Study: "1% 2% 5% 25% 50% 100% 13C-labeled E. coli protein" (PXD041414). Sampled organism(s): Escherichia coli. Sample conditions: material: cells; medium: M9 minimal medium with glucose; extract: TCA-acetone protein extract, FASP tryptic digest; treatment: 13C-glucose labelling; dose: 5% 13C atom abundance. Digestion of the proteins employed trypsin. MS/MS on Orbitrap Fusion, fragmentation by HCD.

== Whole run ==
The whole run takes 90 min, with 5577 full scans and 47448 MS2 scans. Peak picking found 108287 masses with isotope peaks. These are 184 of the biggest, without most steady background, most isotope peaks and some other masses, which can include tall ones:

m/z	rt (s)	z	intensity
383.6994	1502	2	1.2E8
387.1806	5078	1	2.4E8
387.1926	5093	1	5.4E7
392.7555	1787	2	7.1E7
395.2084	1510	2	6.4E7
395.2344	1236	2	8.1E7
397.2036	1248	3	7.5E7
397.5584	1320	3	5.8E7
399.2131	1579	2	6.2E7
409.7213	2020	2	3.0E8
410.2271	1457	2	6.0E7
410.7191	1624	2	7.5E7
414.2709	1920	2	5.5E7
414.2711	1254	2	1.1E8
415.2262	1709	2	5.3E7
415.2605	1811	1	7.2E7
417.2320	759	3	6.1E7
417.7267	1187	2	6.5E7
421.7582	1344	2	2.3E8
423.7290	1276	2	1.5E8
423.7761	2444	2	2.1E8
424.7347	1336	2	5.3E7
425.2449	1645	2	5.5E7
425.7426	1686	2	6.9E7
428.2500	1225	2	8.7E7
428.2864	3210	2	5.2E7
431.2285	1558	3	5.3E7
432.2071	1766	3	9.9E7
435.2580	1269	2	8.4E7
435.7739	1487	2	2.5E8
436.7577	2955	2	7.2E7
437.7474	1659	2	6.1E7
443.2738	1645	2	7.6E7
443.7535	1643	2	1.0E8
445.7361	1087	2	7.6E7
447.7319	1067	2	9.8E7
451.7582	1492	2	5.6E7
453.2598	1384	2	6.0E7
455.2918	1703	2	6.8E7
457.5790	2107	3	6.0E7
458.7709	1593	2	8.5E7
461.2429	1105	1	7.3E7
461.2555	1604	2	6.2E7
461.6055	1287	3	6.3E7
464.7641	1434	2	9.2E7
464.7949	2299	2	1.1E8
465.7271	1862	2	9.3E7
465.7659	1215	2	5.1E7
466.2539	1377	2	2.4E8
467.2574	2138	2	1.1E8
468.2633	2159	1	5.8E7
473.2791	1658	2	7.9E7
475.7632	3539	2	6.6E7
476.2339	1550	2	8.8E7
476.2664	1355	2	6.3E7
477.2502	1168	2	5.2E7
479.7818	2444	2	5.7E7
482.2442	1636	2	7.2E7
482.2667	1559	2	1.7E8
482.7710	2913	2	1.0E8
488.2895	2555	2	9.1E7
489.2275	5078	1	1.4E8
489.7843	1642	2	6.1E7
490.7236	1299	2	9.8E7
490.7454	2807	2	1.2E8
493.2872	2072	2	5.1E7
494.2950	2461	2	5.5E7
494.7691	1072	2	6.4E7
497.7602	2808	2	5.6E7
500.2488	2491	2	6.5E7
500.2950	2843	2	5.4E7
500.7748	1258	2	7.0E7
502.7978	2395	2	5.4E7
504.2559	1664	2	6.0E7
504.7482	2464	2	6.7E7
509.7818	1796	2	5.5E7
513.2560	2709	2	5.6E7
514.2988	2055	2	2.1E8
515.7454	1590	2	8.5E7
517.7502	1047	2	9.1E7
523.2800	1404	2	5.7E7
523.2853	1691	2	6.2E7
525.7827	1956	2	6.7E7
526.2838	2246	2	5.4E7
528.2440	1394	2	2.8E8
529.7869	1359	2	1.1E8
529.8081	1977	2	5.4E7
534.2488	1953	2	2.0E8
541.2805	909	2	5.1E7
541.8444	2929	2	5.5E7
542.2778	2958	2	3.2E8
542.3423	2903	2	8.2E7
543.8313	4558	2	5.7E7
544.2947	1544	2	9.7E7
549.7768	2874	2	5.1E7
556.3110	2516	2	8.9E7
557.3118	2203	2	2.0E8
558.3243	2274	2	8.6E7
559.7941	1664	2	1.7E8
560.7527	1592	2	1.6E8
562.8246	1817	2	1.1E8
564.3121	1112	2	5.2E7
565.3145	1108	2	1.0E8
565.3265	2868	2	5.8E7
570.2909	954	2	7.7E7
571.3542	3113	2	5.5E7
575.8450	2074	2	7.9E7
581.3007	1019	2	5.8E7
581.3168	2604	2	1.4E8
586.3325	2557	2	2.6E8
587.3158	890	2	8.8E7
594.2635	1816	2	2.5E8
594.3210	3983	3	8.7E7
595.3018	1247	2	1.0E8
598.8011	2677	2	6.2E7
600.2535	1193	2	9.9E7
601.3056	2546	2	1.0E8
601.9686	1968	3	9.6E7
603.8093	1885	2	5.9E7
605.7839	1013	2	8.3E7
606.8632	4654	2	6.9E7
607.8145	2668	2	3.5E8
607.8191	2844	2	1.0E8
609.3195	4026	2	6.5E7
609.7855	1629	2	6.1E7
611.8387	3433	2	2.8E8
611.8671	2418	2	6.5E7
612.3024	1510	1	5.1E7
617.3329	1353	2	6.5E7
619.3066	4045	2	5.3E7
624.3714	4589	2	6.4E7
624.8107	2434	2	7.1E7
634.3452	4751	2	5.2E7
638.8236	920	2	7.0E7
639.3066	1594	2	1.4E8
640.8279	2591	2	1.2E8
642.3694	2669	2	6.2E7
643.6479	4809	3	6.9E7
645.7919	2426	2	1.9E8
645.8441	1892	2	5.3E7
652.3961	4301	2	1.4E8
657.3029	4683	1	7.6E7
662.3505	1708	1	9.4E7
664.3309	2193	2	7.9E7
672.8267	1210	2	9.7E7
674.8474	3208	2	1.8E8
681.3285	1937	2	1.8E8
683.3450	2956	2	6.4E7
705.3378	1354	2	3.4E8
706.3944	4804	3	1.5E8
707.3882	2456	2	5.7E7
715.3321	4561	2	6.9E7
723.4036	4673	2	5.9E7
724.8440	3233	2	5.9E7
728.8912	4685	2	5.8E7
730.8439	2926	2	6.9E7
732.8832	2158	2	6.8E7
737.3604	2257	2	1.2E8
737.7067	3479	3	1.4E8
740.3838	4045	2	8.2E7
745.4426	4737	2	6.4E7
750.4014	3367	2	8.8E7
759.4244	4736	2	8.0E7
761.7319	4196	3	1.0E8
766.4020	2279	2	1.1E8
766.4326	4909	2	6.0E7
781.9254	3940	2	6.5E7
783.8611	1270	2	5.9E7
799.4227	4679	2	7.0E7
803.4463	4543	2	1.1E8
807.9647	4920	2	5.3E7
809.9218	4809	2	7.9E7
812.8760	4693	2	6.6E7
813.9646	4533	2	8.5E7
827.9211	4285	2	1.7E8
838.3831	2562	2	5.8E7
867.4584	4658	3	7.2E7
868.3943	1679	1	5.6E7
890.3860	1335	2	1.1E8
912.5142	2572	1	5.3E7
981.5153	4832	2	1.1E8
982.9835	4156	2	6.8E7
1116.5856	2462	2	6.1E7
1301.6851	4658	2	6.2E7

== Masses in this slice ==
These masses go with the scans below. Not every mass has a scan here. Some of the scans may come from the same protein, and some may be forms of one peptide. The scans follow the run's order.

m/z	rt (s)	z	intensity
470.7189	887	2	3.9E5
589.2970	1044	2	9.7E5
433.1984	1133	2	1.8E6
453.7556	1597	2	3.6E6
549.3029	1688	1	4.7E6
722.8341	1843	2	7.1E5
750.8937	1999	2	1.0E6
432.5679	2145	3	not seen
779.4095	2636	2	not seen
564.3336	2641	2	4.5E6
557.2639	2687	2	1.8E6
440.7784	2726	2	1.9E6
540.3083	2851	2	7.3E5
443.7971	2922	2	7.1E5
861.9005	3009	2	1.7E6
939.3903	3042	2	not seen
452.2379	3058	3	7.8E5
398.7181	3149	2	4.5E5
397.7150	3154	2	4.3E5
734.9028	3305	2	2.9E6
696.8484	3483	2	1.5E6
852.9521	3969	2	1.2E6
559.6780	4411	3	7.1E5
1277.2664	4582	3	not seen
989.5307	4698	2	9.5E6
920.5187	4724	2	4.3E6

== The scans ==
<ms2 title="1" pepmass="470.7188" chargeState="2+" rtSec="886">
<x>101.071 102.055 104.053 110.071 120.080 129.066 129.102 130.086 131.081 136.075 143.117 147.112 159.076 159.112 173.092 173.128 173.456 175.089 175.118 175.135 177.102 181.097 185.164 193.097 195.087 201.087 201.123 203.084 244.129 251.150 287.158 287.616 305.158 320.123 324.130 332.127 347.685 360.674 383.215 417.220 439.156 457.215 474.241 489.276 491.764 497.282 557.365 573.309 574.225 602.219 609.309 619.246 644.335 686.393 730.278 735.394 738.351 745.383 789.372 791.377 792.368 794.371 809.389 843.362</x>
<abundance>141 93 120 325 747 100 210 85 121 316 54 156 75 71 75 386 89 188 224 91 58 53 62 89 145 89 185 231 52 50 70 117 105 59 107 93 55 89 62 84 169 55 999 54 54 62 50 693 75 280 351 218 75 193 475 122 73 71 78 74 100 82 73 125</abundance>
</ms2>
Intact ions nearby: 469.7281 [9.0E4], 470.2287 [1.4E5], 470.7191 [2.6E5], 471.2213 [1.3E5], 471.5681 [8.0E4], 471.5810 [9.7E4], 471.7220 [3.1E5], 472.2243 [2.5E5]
Fragment ions: {"Imm-E": 102.055, "Imm-M": 104.053, "Imm-H": 110.071, "a2": 175.089, "y1": 175.118, "b2": 203.084, "y5^2": 305.158, "b3": 332.127, "y6-H2O^2": 360.674, "y3": 383.215, "y5": 609.309, "y6": 738.351, "y7-H2O": 791.377, "y7-NH3": 792.368, "y7": 809.389}
Sequence: MAEPEAHR [98%]
Source protein: Enterobactin synthase component F (entF, P11454)

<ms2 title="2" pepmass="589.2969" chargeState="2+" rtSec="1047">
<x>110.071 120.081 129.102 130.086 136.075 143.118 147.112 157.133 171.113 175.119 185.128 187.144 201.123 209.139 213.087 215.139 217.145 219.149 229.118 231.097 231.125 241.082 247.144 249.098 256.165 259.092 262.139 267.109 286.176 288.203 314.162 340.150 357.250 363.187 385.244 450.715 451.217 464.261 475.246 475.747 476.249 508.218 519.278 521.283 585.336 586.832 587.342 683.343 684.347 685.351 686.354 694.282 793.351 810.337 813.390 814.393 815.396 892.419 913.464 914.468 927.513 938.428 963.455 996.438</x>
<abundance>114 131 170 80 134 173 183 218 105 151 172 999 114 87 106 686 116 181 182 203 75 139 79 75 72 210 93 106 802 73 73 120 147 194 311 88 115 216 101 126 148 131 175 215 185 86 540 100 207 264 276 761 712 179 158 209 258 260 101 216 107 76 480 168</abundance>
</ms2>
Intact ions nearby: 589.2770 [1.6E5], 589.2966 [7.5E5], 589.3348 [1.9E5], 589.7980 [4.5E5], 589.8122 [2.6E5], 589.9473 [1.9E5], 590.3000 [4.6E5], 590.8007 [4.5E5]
Fragment ions: {"y1-H2O": 129.102, "y1-NH3": 130.086, "y1": 147.112, "a2": 187.144, "b2": 215.139, "int. VVG": 256.165, "b3": 286.176, "a4": 357.250, "b4": 385.244, "y5": 508.218, "y7": 694.282, "y8": 793.351, "y9": 892.419, "y10": 963.455}
Sequence: TLAVVGESGC[Carbamidomethyl]GK [99%]
Source protein: Dipeptide transport ATP-binding protein DppF (dppF, P37313)

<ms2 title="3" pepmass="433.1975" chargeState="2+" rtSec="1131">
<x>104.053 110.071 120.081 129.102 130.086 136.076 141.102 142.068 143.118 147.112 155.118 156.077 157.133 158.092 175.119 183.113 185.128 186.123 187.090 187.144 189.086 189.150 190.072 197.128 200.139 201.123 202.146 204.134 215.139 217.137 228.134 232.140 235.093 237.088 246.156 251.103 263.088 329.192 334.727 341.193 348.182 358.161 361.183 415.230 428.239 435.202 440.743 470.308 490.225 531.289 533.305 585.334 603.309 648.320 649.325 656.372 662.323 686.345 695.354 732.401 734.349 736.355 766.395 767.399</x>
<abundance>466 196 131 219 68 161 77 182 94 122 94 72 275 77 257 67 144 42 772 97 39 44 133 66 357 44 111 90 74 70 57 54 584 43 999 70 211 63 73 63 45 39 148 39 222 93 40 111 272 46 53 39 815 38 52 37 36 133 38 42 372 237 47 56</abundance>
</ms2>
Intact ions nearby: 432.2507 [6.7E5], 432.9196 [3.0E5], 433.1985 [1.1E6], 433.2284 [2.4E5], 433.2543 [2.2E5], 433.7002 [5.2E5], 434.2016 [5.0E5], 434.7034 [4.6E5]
Fragment ions: {"Imm-M": 104.053, "y1-NH3": 158.092, "y1": 175.119, "a2": 235.093, "y2": 246.156, "b2": 263.088, "b3-H2O": 358.161, "y3": 361.183, "y4": 490.225, "y5": 603.309, "y6": 734.349}
Sequence: MMLEDAR [99%]
Source protein: Enterobactin synthase component F (entF, P11454)

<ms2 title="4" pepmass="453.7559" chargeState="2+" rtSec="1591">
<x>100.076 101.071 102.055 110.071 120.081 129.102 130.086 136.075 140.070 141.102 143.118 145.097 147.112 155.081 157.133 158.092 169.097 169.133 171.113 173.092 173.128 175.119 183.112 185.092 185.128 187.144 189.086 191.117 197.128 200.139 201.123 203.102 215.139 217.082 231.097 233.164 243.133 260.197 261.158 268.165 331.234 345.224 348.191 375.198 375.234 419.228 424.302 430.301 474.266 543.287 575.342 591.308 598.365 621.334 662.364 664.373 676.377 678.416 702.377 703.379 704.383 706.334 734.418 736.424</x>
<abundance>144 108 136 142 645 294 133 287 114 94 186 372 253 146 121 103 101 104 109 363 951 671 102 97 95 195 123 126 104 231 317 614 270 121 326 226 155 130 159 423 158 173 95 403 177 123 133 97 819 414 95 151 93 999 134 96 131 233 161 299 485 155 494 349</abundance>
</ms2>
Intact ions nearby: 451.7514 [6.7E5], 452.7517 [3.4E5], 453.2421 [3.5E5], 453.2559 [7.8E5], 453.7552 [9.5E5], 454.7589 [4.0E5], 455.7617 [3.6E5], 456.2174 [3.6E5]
Fragment ions: {"Imm-E": 102.055, "Imm-F": 120.081, "a2": 145.097, "b2-H2O": 155.081, "y1-NH3": 158.092, "b2": 173.092, "y1": 175.119, "b3-H2O": 268.165, "y3": 375.198, "y4": 474.266, "y5": 621.334, "y6": 734.418}
Sequence: ATLFVAER [99%]
Source protein: Enterobactin synthase component F (entF, P11454)

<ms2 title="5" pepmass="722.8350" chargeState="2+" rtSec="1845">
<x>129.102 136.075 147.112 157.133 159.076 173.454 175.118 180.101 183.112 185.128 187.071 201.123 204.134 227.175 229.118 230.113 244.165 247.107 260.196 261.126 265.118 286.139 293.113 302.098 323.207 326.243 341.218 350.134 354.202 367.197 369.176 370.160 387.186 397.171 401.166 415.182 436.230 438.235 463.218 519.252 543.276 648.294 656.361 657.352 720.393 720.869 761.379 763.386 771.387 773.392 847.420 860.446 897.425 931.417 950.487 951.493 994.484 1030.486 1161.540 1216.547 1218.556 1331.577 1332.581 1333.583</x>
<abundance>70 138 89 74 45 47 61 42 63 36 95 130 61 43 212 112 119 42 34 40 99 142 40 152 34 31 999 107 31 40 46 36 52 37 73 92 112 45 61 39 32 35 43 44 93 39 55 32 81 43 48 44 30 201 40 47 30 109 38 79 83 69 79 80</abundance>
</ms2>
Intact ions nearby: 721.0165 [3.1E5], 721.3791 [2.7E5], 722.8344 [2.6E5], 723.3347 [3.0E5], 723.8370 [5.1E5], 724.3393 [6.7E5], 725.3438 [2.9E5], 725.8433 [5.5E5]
Fragment ions: {"y1-H2O": 129.102, "y1": 147.112, "int. GE-CO": 159.076, "int. GE": 187.071, "a2": 201.123, "b2": 229.118, "y2": 244.165, "b3": 286.139, "int. DGE": 302.098, "y3-H2O": 323.207, "y3": 341.218, "a4": 387.186, "b4-H2O": 397.171, "int. DGEV": 401.166, "b4": 415.182, "y4-H2O": 438.235, "y5": 543.276, "y6": 656.361, "y7": 771.387, "y8": 931.417, "y9": 1030.486, "y11": 1216.547, "y12": 1331.577, "y12 iso1": 1332.581, "y12 iso2": 1333.583}
Sequence: IDGEVC[Carbamidomethyl]DLSDPPK [99%]
Source protein: UvrABC system protein A (uvrA, Q8X5U9)

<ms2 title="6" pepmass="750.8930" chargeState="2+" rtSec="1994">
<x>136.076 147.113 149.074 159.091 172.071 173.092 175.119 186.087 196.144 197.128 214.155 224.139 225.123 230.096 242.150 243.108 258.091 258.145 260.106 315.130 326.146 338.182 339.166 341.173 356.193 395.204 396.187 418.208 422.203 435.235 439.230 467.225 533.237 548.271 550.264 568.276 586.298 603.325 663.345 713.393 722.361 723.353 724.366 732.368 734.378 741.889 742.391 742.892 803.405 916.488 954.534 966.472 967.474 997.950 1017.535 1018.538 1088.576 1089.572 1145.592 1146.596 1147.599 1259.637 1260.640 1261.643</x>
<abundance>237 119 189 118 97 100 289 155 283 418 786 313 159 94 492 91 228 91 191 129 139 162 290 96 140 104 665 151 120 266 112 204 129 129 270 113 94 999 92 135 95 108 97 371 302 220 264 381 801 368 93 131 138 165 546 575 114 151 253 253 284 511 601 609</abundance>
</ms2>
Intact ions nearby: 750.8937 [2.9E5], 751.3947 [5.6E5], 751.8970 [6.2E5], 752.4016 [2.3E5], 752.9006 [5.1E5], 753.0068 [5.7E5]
Fragment ions: {"Imm-Y": 136.076, "int. NG": 172.071, "int. AT": 173.092, "y1": 175.119, "a2": 214.155, "b2-H2O": 224.139, "b2-NH3": 225.123, "b2": 242.150, "int. NGA": 243.108, "y2": 338.182, "b3-NH3": 339.166, "b3": 356.193, "b4-H2O": 395.204, "b4-NH3": 396.187, "y3-NH3": 418.208, "y3": 435.235, "b5-NH3": 467.225, "b6-NH3": 568.276, "y5-NH3": 586.298, "y5": 603.325, "y6": 732.368, "p-H2O^2": 741.889, "p-H2O^2 iso1": 742.391, "p-H2O^2 iso2": 742.892, "y7": 803.405, "y8": 916.488, "y9": 1017.535, "y9 iso1": 1018.538, "y10": 1088.576, "y10 iso1": 1089.572, "y11": 1145.592, "y11 iso1": 1146.596, "y11 iso2": 1147.599, "y12": 1259.637, "y12 iso1": 1260.640, "y12 iso2": 1261.643}
Sequence: QLNGATIAEPAPYR [99%]
Source protein: UvrABC system protein A (uvrA, Q8X5U9)

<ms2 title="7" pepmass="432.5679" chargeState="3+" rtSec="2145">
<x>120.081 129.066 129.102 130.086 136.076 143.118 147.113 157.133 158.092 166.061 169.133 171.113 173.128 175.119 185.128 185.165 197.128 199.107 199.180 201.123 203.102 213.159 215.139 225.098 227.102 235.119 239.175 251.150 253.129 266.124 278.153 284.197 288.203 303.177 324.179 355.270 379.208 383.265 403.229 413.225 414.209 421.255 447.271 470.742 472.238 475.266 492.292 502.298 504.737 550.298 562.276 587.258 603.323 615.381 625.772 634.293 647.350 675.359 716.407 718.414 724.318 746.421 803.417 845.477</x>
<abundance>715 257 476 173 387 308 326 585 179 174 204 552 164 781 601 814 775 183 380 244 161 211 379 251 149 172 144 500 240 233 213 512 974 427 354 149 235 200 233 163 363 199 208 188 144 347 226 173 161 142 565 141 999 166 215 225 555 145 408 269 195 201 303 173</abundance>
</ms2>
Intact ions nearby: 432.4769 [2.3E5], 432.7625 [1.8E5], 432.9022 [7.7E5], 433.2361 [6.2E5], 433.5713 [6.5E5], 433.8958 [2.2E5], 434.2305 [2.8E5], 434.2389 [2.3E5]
Fragment ions: nothing assigned
Sequence: unknown

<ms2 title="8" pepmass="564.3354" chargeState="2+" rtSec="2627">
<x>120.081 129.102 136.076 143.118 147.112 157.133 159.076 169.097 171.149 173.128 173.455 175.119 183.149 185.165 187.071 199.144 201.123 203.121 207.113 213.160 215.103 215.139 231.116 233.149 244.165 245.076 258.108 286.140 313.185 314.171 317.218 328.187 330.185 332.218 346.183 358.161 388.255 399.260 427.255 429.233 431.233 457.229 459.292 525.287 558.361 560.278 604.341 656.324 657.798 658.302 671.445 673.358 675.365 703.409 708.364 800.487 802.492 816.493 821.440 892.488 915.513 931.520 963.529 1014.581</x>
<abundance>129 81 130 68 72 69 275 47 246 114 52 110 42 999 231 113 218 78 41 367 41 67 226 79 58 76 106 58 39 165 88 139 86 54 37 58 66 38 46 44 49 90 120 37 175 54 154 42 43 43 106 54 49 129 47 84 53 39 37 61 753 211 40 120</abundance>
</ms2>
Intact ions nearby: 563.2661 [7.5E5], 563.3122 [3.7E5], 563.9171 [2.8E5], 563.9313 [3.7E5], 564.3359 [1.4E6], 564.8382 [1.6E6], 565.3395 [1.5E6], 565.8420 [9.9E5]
Fragment ions: {"y1-H2O": 129.102, "y1": 147.112, "a2": 185.165, "b2": 213.160, "int. VD": 215.103, "int. DE": 245.076, "int. AAGI": 313.185, "y3": 317.218, "b3": 328.187, "int. DEI": 358.161, "y4": 388.255, "a4": 429.233, "b4": 457.229, "y5": 459.292, "y6": 558.361, "y7": 671.445, "y8": 800.487, "y9": 915.513, "y10": 1014.581}
Sequence: IVDEIVAAGIK [99%]
Source protein: UTP--glucose-1-phosphate uridylyltransferase (galF, P0AAB7)

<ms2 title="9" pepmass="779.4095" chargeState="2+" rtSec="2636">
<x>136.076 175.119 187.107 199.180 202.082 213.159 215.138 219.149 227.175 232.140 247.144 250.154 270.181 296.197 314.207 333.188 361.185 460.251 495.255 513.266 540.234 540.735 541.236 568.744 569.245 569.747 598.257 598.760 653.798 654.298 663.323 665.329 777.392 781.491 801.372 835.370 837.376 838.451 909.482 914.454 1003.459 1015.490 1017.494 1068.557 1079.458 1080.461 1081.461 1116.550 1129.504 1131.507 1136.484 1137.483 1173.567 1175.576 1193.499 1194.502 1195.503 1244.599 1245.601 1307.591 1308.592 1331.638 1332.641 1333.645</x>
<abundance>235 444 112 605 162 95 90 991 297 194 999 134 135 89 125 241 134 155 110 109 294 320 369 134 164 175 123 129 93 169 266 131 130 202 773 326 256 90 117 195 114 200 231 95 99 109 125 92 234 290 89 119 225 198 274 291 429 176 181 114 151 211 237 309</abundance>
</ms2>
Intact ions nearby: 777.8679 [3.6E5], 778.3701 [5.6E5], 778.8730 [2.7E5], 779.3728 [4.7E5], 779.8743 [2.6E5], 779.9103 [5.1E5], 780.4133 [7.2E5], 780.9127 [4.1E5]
Fragment ions: {"y1": 175.119, "a2": 199.180, "b2": 227.175, "b3-H2O": 296.197, "b3": 314.207, "y3": 361.185, "y4": 460.251, "y7": 801.372, "y8": 914.454, "y9": 1015.490, "y10": 1116.550, "y11": 1173.567, "y12": 1244.599, "y12 iso1": 1245.601, "y13": 1331.638, "y13 iso1": 1332.641, "y13 iso2": 1333.645}
Sequence: LISAGTTLPEDVADR [99%]
Source protein: Holliday junction branch migration complex subunit RuvB (ruvB, P0A813)

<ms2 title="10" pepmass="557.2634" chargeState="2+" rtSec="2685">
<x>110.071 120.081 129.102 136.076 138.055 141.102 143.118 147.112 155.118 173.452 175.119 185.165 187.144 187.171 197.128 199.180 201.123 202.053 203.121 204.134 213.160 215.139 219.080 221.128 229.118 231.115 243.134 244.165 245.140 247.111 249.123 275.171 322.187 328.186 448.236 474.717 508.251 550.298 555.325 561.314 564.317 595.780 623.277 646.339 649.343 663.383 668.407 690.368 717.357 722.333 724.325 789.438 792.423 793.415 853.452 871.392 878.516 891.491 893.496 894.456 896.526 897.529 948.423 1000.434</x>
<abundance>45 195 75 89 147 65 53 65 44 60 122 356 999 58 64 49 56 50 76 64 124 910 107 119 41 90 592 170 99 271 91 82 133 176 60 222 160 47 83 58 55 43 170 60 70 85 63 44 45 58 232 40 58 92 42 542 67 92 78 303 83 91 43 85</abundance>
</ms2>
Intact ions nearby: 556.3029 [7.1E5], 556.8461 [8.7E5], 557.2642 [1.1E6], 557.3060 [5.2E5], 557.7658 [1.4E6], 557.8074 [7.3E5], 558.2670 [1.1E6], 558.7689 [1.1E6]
Fragment ions: {"Imm-F": 120.081, "y1": 175.119, "a2": 215.139, "b2": 243.134, "y2": 322.187, "y4": 508.251, "y5": 623.277, "y6": 724.325, "y7": 871.392, "y8": 1000.434}
Sequence: LEFTDGEFR [99%]
Source protein: Enterobactin synthase component F (entF, P11454)

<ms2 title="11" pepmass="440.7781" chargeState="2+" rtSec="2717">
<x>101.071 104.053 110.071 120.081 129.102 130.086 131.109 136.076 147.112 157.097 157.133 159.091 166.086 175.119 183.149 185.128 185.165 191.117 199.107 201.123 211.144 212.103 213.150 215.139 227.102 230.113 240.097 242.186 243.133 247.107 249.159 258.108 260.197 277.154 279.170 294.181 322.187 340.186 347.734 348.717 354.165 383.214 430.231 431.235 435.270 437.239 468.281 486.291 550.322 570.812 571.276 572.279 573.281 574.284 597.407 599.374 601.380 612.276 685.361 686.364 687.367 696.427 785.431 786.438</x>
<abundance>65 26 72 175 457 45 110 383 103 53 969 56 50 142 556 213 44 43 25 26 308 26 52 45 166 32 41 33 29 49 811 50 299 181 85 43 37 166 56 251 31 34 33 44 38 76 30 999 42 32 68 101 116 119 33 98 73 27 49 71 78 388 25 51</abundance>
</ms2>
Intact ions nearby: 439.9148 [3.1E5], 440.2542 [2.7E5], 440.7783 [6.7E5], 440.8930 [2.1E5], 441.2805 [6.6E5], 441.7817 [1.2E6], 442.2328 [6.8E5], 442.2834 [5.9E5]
Fragment ions: {"y1-H2O": 129.102, "y1-NH3": 130.086, "y1": 147.112, "a2": 157.133, "b2": 185.128, "y2-H2O": 242.186, "y2": 260.197, "int. LPE": 340.186, "y6^2": 348.717, "int. PLPE": 437.239, "y4-H2O": 468.281, "y4": 486.291, "int. PLPEL": 550.322, "y5": 599.374, "y6": 696.427}
Sequence: ALPLPELK [99%]
Source protein: Enterobactin synthase component F (entF, P11454)

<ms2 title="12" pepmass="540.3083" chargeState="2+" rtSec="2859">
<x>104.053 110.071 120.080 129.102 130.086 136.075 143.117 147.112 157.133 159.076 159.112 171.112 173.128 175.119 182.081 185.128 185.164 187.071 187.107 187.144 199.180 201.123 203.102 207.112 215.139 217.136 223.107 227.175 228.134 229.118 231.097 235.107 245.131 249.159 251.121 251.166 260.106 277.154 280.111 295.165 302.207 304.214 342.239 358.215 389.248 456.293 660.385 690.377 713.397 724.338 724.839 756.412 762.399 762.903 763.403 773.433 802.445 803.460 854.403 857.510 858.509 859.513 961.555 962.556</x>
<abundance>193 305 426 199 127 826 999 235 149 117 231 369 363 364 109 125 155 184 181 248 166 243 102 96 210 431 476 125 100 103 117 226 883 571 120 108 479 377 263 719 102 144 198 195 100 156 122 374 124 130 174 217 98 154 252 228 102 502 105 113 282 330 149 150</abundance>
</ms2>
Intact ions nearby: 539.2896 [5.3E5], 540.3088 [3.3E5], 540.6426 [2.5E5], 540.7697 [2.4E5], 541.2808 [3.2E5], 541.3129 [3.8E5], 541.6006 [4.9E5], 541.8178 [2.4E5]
Fragment ions: {"Imm-Y": 136.075, "y1": 175.119, "a2": 249.159, "b2": 277.154, "y3": 389.248, "y6": 690.377, "y7": 803.460}
Sequence: LYISDVTLR [98%]
Source protein: 4-hydroxy-2-oxovalerate aldolase (mhpE, Q8X5J8)

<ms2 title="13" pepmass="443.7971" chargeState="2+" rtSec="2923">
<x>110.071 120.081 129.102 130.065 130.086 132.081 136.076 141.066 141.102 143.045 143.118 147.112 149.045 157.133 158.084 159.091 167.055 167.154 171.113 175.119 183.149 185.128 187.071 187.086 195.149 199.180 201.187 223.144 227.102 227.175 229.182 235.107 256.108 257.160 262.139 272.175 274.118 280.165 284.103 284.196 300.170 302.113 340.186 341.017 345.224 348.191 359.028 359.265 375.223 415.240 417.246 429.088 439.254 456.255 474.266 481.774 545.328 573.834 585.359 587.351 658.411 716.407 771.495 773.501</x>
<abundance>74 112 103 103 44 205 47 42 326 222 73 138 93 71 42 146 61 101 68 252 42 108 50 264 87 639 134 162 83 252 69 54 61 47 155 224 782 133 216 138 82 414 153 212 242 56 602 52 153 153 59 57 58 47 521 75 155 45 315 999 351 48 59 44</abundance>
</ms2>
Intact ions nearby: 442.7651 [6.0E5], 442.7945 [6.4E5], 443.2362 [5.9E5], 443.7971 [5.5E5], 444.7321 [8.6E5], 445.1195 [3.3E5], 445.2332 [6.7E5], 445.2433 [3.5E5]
Fragment ions: {"y1-H2O": 129.102, "y1-NH3": 130.086, "y1": 147.112, "a2": 199.180, "b2": 227.175, "y2": 262.139, "y3": 375.223, "y5": 545.328, "y6": 658.411, "y7": 771.495}
Sequence: LLLAVIDK selected as M+2 [90%]
Source protein: Holliday junction branch migration complex subunit RuvB (ruvB, P0A813)

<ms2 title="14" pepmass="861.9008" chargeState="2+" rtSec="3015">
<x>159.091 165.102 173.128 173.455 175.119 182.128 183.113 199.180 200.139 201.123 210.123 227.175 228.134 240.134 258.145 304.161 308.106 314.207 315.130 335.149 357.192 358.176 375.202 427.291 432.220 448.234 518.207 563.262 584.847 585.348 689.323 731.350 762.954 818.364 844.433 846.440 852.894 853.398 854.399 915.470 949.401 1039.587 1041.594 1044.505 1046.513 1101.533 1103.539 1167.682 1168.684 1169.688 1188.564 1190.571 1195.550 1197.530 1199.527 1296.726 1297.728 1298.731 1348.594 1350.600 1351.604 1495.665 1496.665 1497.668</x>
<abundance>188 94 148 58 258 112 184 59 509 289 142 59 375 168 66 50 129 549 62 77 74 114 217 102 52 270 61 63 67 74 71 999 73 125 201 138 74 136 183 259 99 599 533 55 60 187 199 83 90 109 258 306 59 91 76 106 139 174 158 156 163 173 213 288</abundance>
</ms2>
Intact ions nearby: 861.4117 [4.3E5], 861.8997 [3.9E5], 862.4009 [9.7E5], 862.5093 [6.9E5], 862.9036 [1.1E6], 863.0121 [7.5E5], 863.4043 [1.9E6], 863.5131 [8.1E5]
Fragment ions: {"y1": 175.119, "a2": 200.139, "b2-H2O": 210.123, "b2": 228.134, "int. FC[Carbamidomethyl]": 308.106, "y2": 335.149, "b3-H2O": 357.192, "b3-NH3": 358.176, "b3": 375.202, "y3": 448.234, "b4-NH3": 518.207, "y4": 563.262, "y6": 731.350, "y7": 844.433, "p-H2O^2": 852.894, "p-H2O^2 iso1": 853.398, "y8": 915.470, "y9": 1044.505, "y10": 1101.533, "y11": 1188.564, "y12": 1348.594, "y13": 1495.665, "y13 iso1": 1496.665, "y13 iso2": 1497.668}
Sequence: QVFC[Carbamidomethyl]SGEALPADLC[Carbamidomethyl]R [99%]
Source protein: Enterobactin synthase component F (entF, P11454)

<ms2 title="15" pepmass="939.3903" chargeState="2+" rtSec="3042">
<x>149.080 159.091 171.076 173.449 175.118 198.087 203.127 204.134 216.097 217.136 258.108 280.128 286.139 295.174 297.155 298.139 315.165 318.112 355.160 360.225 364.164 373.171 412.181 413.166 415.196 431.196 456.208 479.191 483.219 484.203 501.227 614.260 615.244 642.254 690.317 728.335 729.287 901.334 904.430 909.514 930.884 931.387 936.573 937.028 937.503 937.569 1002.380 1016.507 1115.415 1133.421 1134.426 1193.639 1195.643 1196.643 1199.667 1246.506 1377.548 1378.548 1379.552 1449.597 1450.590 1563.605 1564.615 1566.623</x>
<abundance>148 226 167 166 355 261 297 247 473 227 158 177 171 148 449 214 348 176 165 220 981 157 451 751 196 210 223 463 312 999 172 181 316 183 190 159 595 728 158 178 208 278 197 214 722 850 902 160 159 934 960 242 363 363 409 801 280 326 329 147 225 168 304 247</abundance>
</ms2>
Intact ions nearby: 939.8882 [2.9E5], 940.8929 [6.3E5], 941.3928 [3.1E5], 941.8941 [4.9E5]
Fragment ions: {"b2-H2O": 198.087, "y2": 204.134, "b2": 216.097, "int. VDA": 286.139, "b3-H2O": 297.155, "b3-NH3": 298.139, "b3": 315.165, "int. DAM": 318.112, "y3": 364.164, "int. SVDA": 373.171, "b4-H2O": 412.181, "b4-NH3": 413.166, "int. DAML": 431.196, "y4": 479.191, "b5-H2O": 483.219, "b5-NH3": 484.203, "b5": 501.227, "b6-H2O": 614.260, "b6-NH3": 615.244, "y5": 642.254, "y6": 729.287, "y8": 901.334, "y9": 1002.380, "y10-H2O": 1115.415, "y10": 1133.421, "y10 iso1": 1134.426, "y11": 1246.506, "y12": 1377.548, "y12 iso1": 1378.548, "y12 iso2": 1379.552, "y14": 1563.605, "y14 iso1": 1564.615}
Sequence: QSVDAMLMTGDSYDC[Carbamidomethyl]GK [99%]
Source protein: UTP--glucose-1-phosphate uridylyltransferase (galF, P0AAB7)

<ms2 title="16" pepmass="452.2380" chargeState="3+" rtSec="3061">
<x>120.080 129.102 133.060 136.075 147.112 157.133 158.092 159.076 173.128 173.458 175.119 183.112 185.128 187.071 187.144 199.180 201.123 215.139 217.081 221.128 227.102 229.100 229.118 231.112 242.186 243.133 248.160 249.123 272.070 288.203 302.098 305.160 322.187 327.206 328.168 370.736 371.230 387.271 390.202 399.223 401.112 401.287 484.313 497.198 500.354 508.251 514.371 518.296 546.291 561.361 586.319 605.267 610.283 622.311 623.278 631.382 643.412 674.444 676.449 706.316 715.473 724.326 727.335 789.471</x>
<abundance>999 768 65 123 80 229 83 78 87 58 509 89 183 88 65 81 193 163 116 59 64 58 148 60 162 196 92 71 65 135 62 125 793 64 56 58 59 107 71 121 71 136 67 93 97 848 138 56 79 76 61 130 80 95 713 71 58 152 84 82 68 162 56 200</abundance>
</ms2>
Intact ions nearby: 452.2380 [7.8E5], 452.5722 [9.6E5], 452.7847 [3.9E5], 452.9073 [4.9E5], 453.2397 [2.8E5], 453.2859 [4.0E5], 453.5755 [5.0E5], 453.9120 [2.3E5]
Compared with scan 10, the neutral mass is about 241.18 Da heavier. The peaks in common include that scan's y1, y2, y4, y5 and y6. Shifted by that mass: that scan's b2 to 484.313 (b4 here).
Fragment ions: {"Imm-F": 120.080, "y1-NH3": 158.092, "int. GE-CO": 159.076, "y1": 175.119, "int. GE": 187.071, "int. LE-CO": 215.139, "int. TD": 217.081, "int. FT-CO": 221.128, "int. FT-H2O": 231.112, "b2": 242.186, "int. LE": 243.133, "int. FT": 249.123, "int. DGE": 302.098, "y2-NH3": 305.160, "y2": 322.187, "int. KLE": 371.230, "int. LEF": 390.202, "b4": 484.313, "y4": 508.251, "int. KLEF": 518.296, "y5-H2O": 605.267, "y5": 623.278, "b5": 631.382, "y6-H2O": 706.316, "y6": 724.326}
Sequence: LKLEFTDGEFR [99%]
Source protein: Enterobactin synthase component F (entF, P11454)

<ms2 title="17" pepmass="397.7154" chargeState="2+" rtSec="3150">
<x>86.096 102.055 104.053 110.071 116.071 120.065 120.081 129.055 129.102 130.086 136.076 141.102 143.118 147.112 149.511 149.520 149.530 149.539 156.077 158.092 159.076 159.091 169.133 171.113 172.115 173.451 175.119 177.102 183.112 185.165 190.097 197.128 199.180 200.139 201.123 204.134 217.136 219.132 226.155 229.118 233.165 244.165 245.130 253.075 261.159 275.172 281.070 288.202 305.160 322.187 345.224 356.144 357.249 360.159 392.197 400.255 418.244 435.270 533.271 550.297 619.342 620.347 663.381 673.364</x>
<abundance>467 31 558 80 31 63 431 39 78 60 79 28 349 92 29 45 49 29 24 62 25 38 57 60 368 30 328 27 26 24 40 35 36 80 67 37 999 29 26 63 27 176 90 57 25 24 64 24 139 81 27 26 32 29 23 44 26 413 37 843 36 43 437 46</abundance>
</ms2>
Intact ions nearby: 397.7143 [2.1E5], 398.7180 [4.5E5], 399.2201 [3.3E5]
Fragment ions: {"Imm-L/I": 86.096, "Imm-M": 104.053, "Imm-F": 120.081, "y1-H2O": 129.102, "y1-NH3": 130.086, "y1": 147.112, "a2": 217.136, "int. LF-CO": 233.165, "b2": 245.130, "int. LF": 261.159, "y2": 275.172, "b3": 392.197, "y5-NH3": 533.271, "y5": 550.297, "y6": 663.381}
Sequence: MLFAGQK [95%]
Source protein: 2-oxoadipate dioxygenase/decarboxylase (Z2296, Q8X434)

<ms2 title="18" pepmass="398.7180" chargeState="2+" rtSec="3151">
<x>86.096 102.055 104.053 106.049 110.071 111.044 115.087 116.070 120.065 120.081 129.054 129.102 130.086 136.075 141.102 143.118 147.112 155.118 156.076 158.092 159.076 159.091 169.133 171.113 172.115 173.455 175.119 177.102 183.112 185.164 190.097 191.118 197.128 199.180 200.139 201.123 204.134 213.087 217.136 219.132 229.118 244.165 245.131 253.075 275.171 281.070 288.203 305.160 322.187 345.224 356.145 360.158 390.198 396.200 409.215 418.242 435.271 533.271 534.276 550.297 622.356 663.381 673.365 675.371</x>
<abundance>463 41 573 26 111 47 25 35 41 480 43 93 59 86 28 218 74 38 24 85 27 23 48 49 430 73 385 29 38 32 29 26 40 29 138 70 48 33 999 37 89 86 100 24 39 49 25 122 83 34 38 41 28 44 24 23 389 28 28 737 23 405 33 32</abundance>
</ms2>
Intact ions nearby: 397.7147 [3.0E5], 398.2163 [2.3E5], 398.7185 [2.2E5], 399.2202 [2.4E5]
Fragment ions: {"Imm-L/I": 86.096, "Imm-M": 104.053, "Imm-F": 120.081, "y1-H2O": 129.102, "y1-NH3": 130.086, "y1": 147.112, "a2": 217.136, "b2": 245.131, "y2": 275.171, "y5-NH3": 533.271, "y5-NH3 iso1": 534.276, "y5": 550.297, "y6": 663.381}
Sequence: MLFAGQK selected as M+2 [80%]; else anything else [20%]
Source protein: 2-oxoadipate dioxygenase/decarboxylase (Z2296, Q8X434), if the peptide is right

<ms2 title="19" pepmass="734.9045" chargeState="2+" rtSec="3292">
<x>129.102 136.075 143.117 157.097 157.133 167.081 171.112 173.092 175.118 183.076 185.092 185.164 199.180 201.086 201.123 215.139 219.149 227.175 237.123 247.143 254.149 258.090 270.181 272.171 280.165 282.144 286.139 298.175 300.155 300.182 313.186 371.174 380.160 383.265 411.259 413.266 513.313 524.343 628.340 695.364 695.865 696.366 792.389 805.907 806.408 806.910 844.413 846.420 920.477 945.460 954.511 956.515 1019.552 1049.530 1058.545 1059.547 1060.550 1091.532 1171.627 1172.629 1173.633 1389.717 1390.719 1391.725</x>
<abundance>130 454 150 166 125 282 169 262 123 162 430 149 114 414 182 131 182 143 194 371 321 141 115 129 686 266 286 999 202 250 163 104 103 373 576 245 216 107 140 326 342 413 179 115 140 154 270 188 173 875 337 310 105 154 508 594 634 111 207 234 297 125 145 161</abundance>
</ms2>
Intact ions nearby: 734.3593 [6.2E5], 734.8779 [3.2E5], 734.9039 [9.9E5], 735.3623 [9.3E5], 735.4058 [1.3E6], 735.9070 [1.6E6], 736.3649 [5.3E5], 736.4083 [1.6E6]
Fragment ions: {"a2": 157.097, "b2-H2O": 167.081, "y1": 175.118, "b2": 185.092, "a3": 270.181, "y2": 272.171, "b3-H2O": 280.165, "b3": 298.175, "a4": 383.265, "b4": 411.259, "y4": 513.313, "b5": 524.343, "y5": 628.340, "y7": 844.413, "y8": 945.460, "y9": 1058.545, "y9 iso1": 1059.547, "y9 iso2": 1060.550, "y10": 1171.627, "y10 iso1": 1172.629, "y10 iso2": 1173.633}
Sequence: PSLLITTDDQLPR [99%]
Source protein: Enterobactin synthase component F (entF, P11454)

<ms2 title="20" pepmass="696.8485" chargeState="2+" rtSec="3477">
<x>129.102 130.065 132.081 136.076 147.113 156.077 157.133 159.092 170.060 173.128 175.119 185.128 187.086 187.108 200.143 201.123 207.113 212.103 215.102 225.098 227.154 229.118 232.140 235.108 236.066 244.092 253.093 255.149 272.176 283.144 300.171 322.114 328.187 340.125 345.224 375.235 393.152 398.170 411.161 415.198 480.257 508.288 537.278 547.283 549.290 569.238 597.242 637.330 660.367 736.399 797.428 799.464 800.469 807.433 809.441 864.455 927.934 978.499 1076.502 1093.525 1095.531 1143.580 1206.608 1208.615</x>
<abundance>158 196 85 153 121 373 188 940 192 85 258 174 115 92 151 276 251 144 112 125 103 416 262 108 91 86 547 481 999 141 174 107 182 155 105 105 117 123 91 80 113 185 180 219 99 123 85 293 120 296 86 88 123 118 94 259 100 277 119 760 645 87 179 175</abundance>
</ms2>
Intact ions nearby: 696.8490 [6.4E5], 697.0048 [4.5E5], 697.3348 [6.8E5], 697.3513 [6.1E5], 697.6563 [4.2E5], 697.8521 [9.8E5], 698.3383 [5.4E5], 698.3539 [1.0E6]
Fragment ions: {"Imm-Y": 136.076, "Imm-W": 159.092, "y1": 175.119, "int. LD-CO": 201.123, "int. LD": 229.118, "y2": 232.140, "a2": 272.176, "b2": 300.171, "y3": 345.224, "b3": 415.198, "y4": 508.288, "b5-NH3": 569.238, "y5": 637.330, "y6": 736.399, "y7": 807.433, "y8": 864.455, "y9": 978.499, "y10-NH3": 1076.502, "y10": 1093.525, "y11": 1206.608}
Sequence: WLDNGAVEYLGR [99%]
Source protein: Enterobactin synthase component F (entF, P11454)

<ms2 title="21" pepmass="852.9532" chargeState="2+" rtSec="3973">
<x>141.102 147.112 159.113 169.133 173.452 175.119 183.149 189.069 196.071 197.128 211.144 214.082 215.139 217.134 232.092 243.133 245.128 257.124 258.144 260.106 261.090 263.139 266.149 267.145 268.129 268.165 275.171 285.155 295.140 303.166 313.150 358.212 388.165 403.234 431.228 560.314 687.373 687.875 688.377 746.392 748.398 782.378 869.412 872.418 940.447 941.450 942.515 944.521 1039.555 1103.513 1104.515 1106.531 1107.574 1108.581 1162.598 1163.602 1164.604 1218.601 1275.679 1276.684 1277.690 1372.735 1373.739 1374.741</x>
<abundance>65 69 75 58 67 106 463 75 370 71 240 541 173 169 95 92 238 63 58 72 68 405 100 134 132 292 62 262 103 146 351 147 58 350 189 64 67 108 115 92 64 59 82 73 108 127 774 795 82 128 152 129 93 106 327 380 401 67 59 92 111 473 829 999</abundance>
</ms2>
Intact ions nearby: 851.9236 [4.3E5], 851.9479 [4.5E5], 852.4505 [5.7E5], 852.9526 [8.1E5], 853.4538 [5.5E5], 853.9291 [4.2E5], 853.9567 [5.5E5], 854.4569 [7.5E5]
Fragment ions: {"y1": 175.119, "b3-H2O": 214.082, "b3": 232.092, "int. PIG": 268.165, "b4-H2O": 313.150, "int. PIGY": 431.228, "y5": 560.314, "y6": 746.392, "y8": 942.515, "y10": 1162.598, "y10 iso1": 1163.602, "y10 iso2": 1164.604, "y11": 1275.679, "y11 iso1": 1276.684, "y11 iso2": 1277.690, "y12": 1372.735, "y12 iso1": 1373.739, "y12 iso2": 1374.741}
Sequence: GSSVPIGYPVWNTGLR selected as M+2 [99%]
Source protein: Enterobactin synthase component F (entF, P11454)

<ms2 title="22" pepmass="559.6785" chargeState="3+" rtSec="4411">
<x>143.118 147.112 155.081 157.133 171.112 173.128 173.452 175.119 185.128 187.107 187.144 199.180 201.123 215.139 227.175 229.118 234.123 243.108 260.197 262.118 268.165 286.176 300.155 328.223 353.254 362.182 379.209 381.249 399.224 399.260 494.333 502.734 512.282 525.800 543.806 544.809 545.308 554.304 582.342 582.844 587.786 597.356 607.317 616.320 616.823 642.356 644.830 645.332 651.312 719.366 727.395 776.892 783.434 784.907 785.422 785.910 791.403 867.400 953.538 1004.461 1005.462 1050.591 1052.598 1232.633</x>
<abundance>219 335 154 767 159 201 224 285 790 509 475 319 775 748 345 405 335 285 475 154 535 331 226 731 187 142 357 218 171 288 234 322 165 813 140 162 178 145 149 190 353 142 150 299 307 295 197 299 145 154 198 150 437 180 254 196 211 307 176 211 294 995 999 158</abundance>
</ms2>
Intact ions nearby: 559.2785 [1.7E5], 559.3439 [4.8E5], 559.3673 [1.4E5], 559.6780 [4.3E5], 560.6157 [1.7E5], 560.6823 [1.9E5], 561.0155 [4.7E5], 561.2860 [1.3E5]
Fragment ions: {"y1": 147.112, "a2": 157.133, "b2": 185.128, "y2": 260.197, "b3-H2O": 268.165, "b3": 286.176, "int. TLL": 328.223, "b4-H2O": 381.249, "b4": 399.260, "b5-H2O": 494.333, "y4": 512.282, "y10^2": 525.800, "y11^2": 582.342, "y11^2 iso1": 582.844, "y7": 783.434, "y9": 953.538, "y10": 1050.591}
Sequence: IATLLLPGIGTIHDLK selected as M+2 [99%]
Source protein: 4-hydroxy-2-oxovalerate aldolase (mhpE, Q8X5J8)

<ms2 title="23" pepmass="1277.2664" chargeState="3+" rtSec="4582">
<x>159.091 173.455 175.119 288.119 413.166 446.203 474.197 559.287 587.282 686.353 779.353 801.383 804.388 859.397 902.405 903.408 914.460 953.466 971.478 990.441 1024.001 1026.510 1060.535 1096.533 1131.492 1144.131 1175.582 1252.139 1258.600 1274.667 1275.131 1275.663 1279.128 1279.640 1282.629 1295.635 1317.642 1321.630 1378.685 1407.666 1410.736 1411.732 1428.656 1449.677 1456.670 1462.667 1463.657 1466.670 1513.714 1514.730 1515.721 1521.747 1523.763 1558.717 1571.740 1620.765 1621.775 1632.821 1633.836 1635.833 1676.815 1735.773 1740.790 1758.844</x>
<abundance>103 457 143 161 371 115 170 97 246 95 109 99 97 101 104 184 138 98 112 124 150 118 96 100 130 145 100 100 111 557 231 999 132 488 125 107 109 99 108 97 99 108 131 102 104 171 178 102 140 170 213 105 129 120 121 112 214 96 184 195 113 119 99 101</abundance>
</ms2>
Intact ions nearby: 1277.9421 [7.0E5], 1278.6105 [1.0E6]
Fragment ions: nothing assigned
Sequence: not identified

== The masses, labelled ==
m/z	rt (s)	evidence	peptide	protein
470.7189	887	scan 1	MAEPEAHR	entF
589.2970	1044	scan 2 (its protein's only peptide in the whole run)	TLAVVGESGC[Carbamidomethyl]GK	dppF (rests on one peptide)
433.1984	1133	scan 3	MMLEDAR	entF
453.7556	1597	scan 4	ATLFVAER	entF
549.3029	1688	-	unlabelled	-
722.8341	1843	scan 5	IDGEVC[Carbamidomethyl]DLSDPPK	uvrA
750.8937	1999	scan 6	QLNGATIAEPAPYR	uvrA
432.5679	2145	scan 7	unlabelled	-
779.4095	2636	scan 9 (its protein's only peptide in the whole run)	LISAGTTLPEDVADR	ruvB (rests on one peptide)
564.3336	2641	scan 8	IVDEIVAAGIK	galF
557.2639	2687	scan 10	LEFTDGEFR	entF
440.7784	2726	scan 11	ALPLPELK	entF
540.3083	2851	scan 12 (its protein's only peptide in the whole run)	LYISDVTLR	mhpE (rests on one peptide)
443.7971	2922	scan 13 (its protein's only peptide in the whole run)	LLLAVIDK selected as M+2	ruvB (rests on one peptide)
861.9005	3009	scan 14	QVFC[Carbamidomethyl]SGEALPADLC[Carbamidomethyl]R	entF
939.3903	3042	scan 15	QSVDAMLMTGDSYDC[Carbamidomethyl]GK	galF
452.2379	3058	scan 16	LKLEFTDGEFR	entF
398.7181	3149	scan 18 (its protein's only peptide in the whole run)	MLFAGQK selected as M+2 (uncertain)	2-oxoadipate dioxygenase/decarboxylase (Q8X434), if the peptide is right (rests on one peptide)
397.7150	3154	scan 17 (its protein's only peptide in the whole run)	MLFAGQK	2-oxoadipate dioxygenase/decarboxylase (Q8X434) (rests on one peptide)
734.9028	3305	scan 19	PSLLITTDDQLPR	entF
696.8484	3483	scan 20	WLDNGAVEYLGR	entF
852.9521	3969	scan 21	GSSVPIGYPVWNTGLR selected as M+2	entF
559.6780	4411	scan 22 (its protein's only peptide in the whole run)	IATLLLPGIGTIHDLK selected as M+2	mhpE (rests on one peptide)
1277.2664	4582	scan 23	unlabelled	-
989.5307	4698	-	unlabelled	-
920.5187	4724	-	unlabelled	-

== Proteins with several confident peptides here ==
- Scans 1, 3, 4, 10, 11, 14, 16, 19, 20 and 21: 10 peptides of Enterobactin synthase component F (entF, P11454). These scans cover residues 227-237, 546-565, 666-673, 718-732, 770-785, 844-855, 957-964 and 1236-1243 of its 1293 residues.
- Scans 5 and 6: 2 peptides of UvrABC system protein A (uvrA, Q8X5U9). These scans cover residues 179-191 and 661-674 of its 940 residues.
- Scans 8 and 15: 2 peptides of UTP--glucose-1-phosphate uridylyltransferase (galF, P0AAB7). These scans cover residues 40-50 and 249-265 of its 297 residues.
- Scans 9 and 13: 2 peptides of Holliday junction branch migration complex subunit RuvB (ruvB, P0A813). These scans cover residues 7-21 and 268-275 of its 336 residues.
- Scans 12 and 22: 2 peptides of 4-hydroxy-2-oxovalerate aldolase (mhpE, Q8X5J8). These scans cover residues 6-14 and 82-97 of its 337 residues.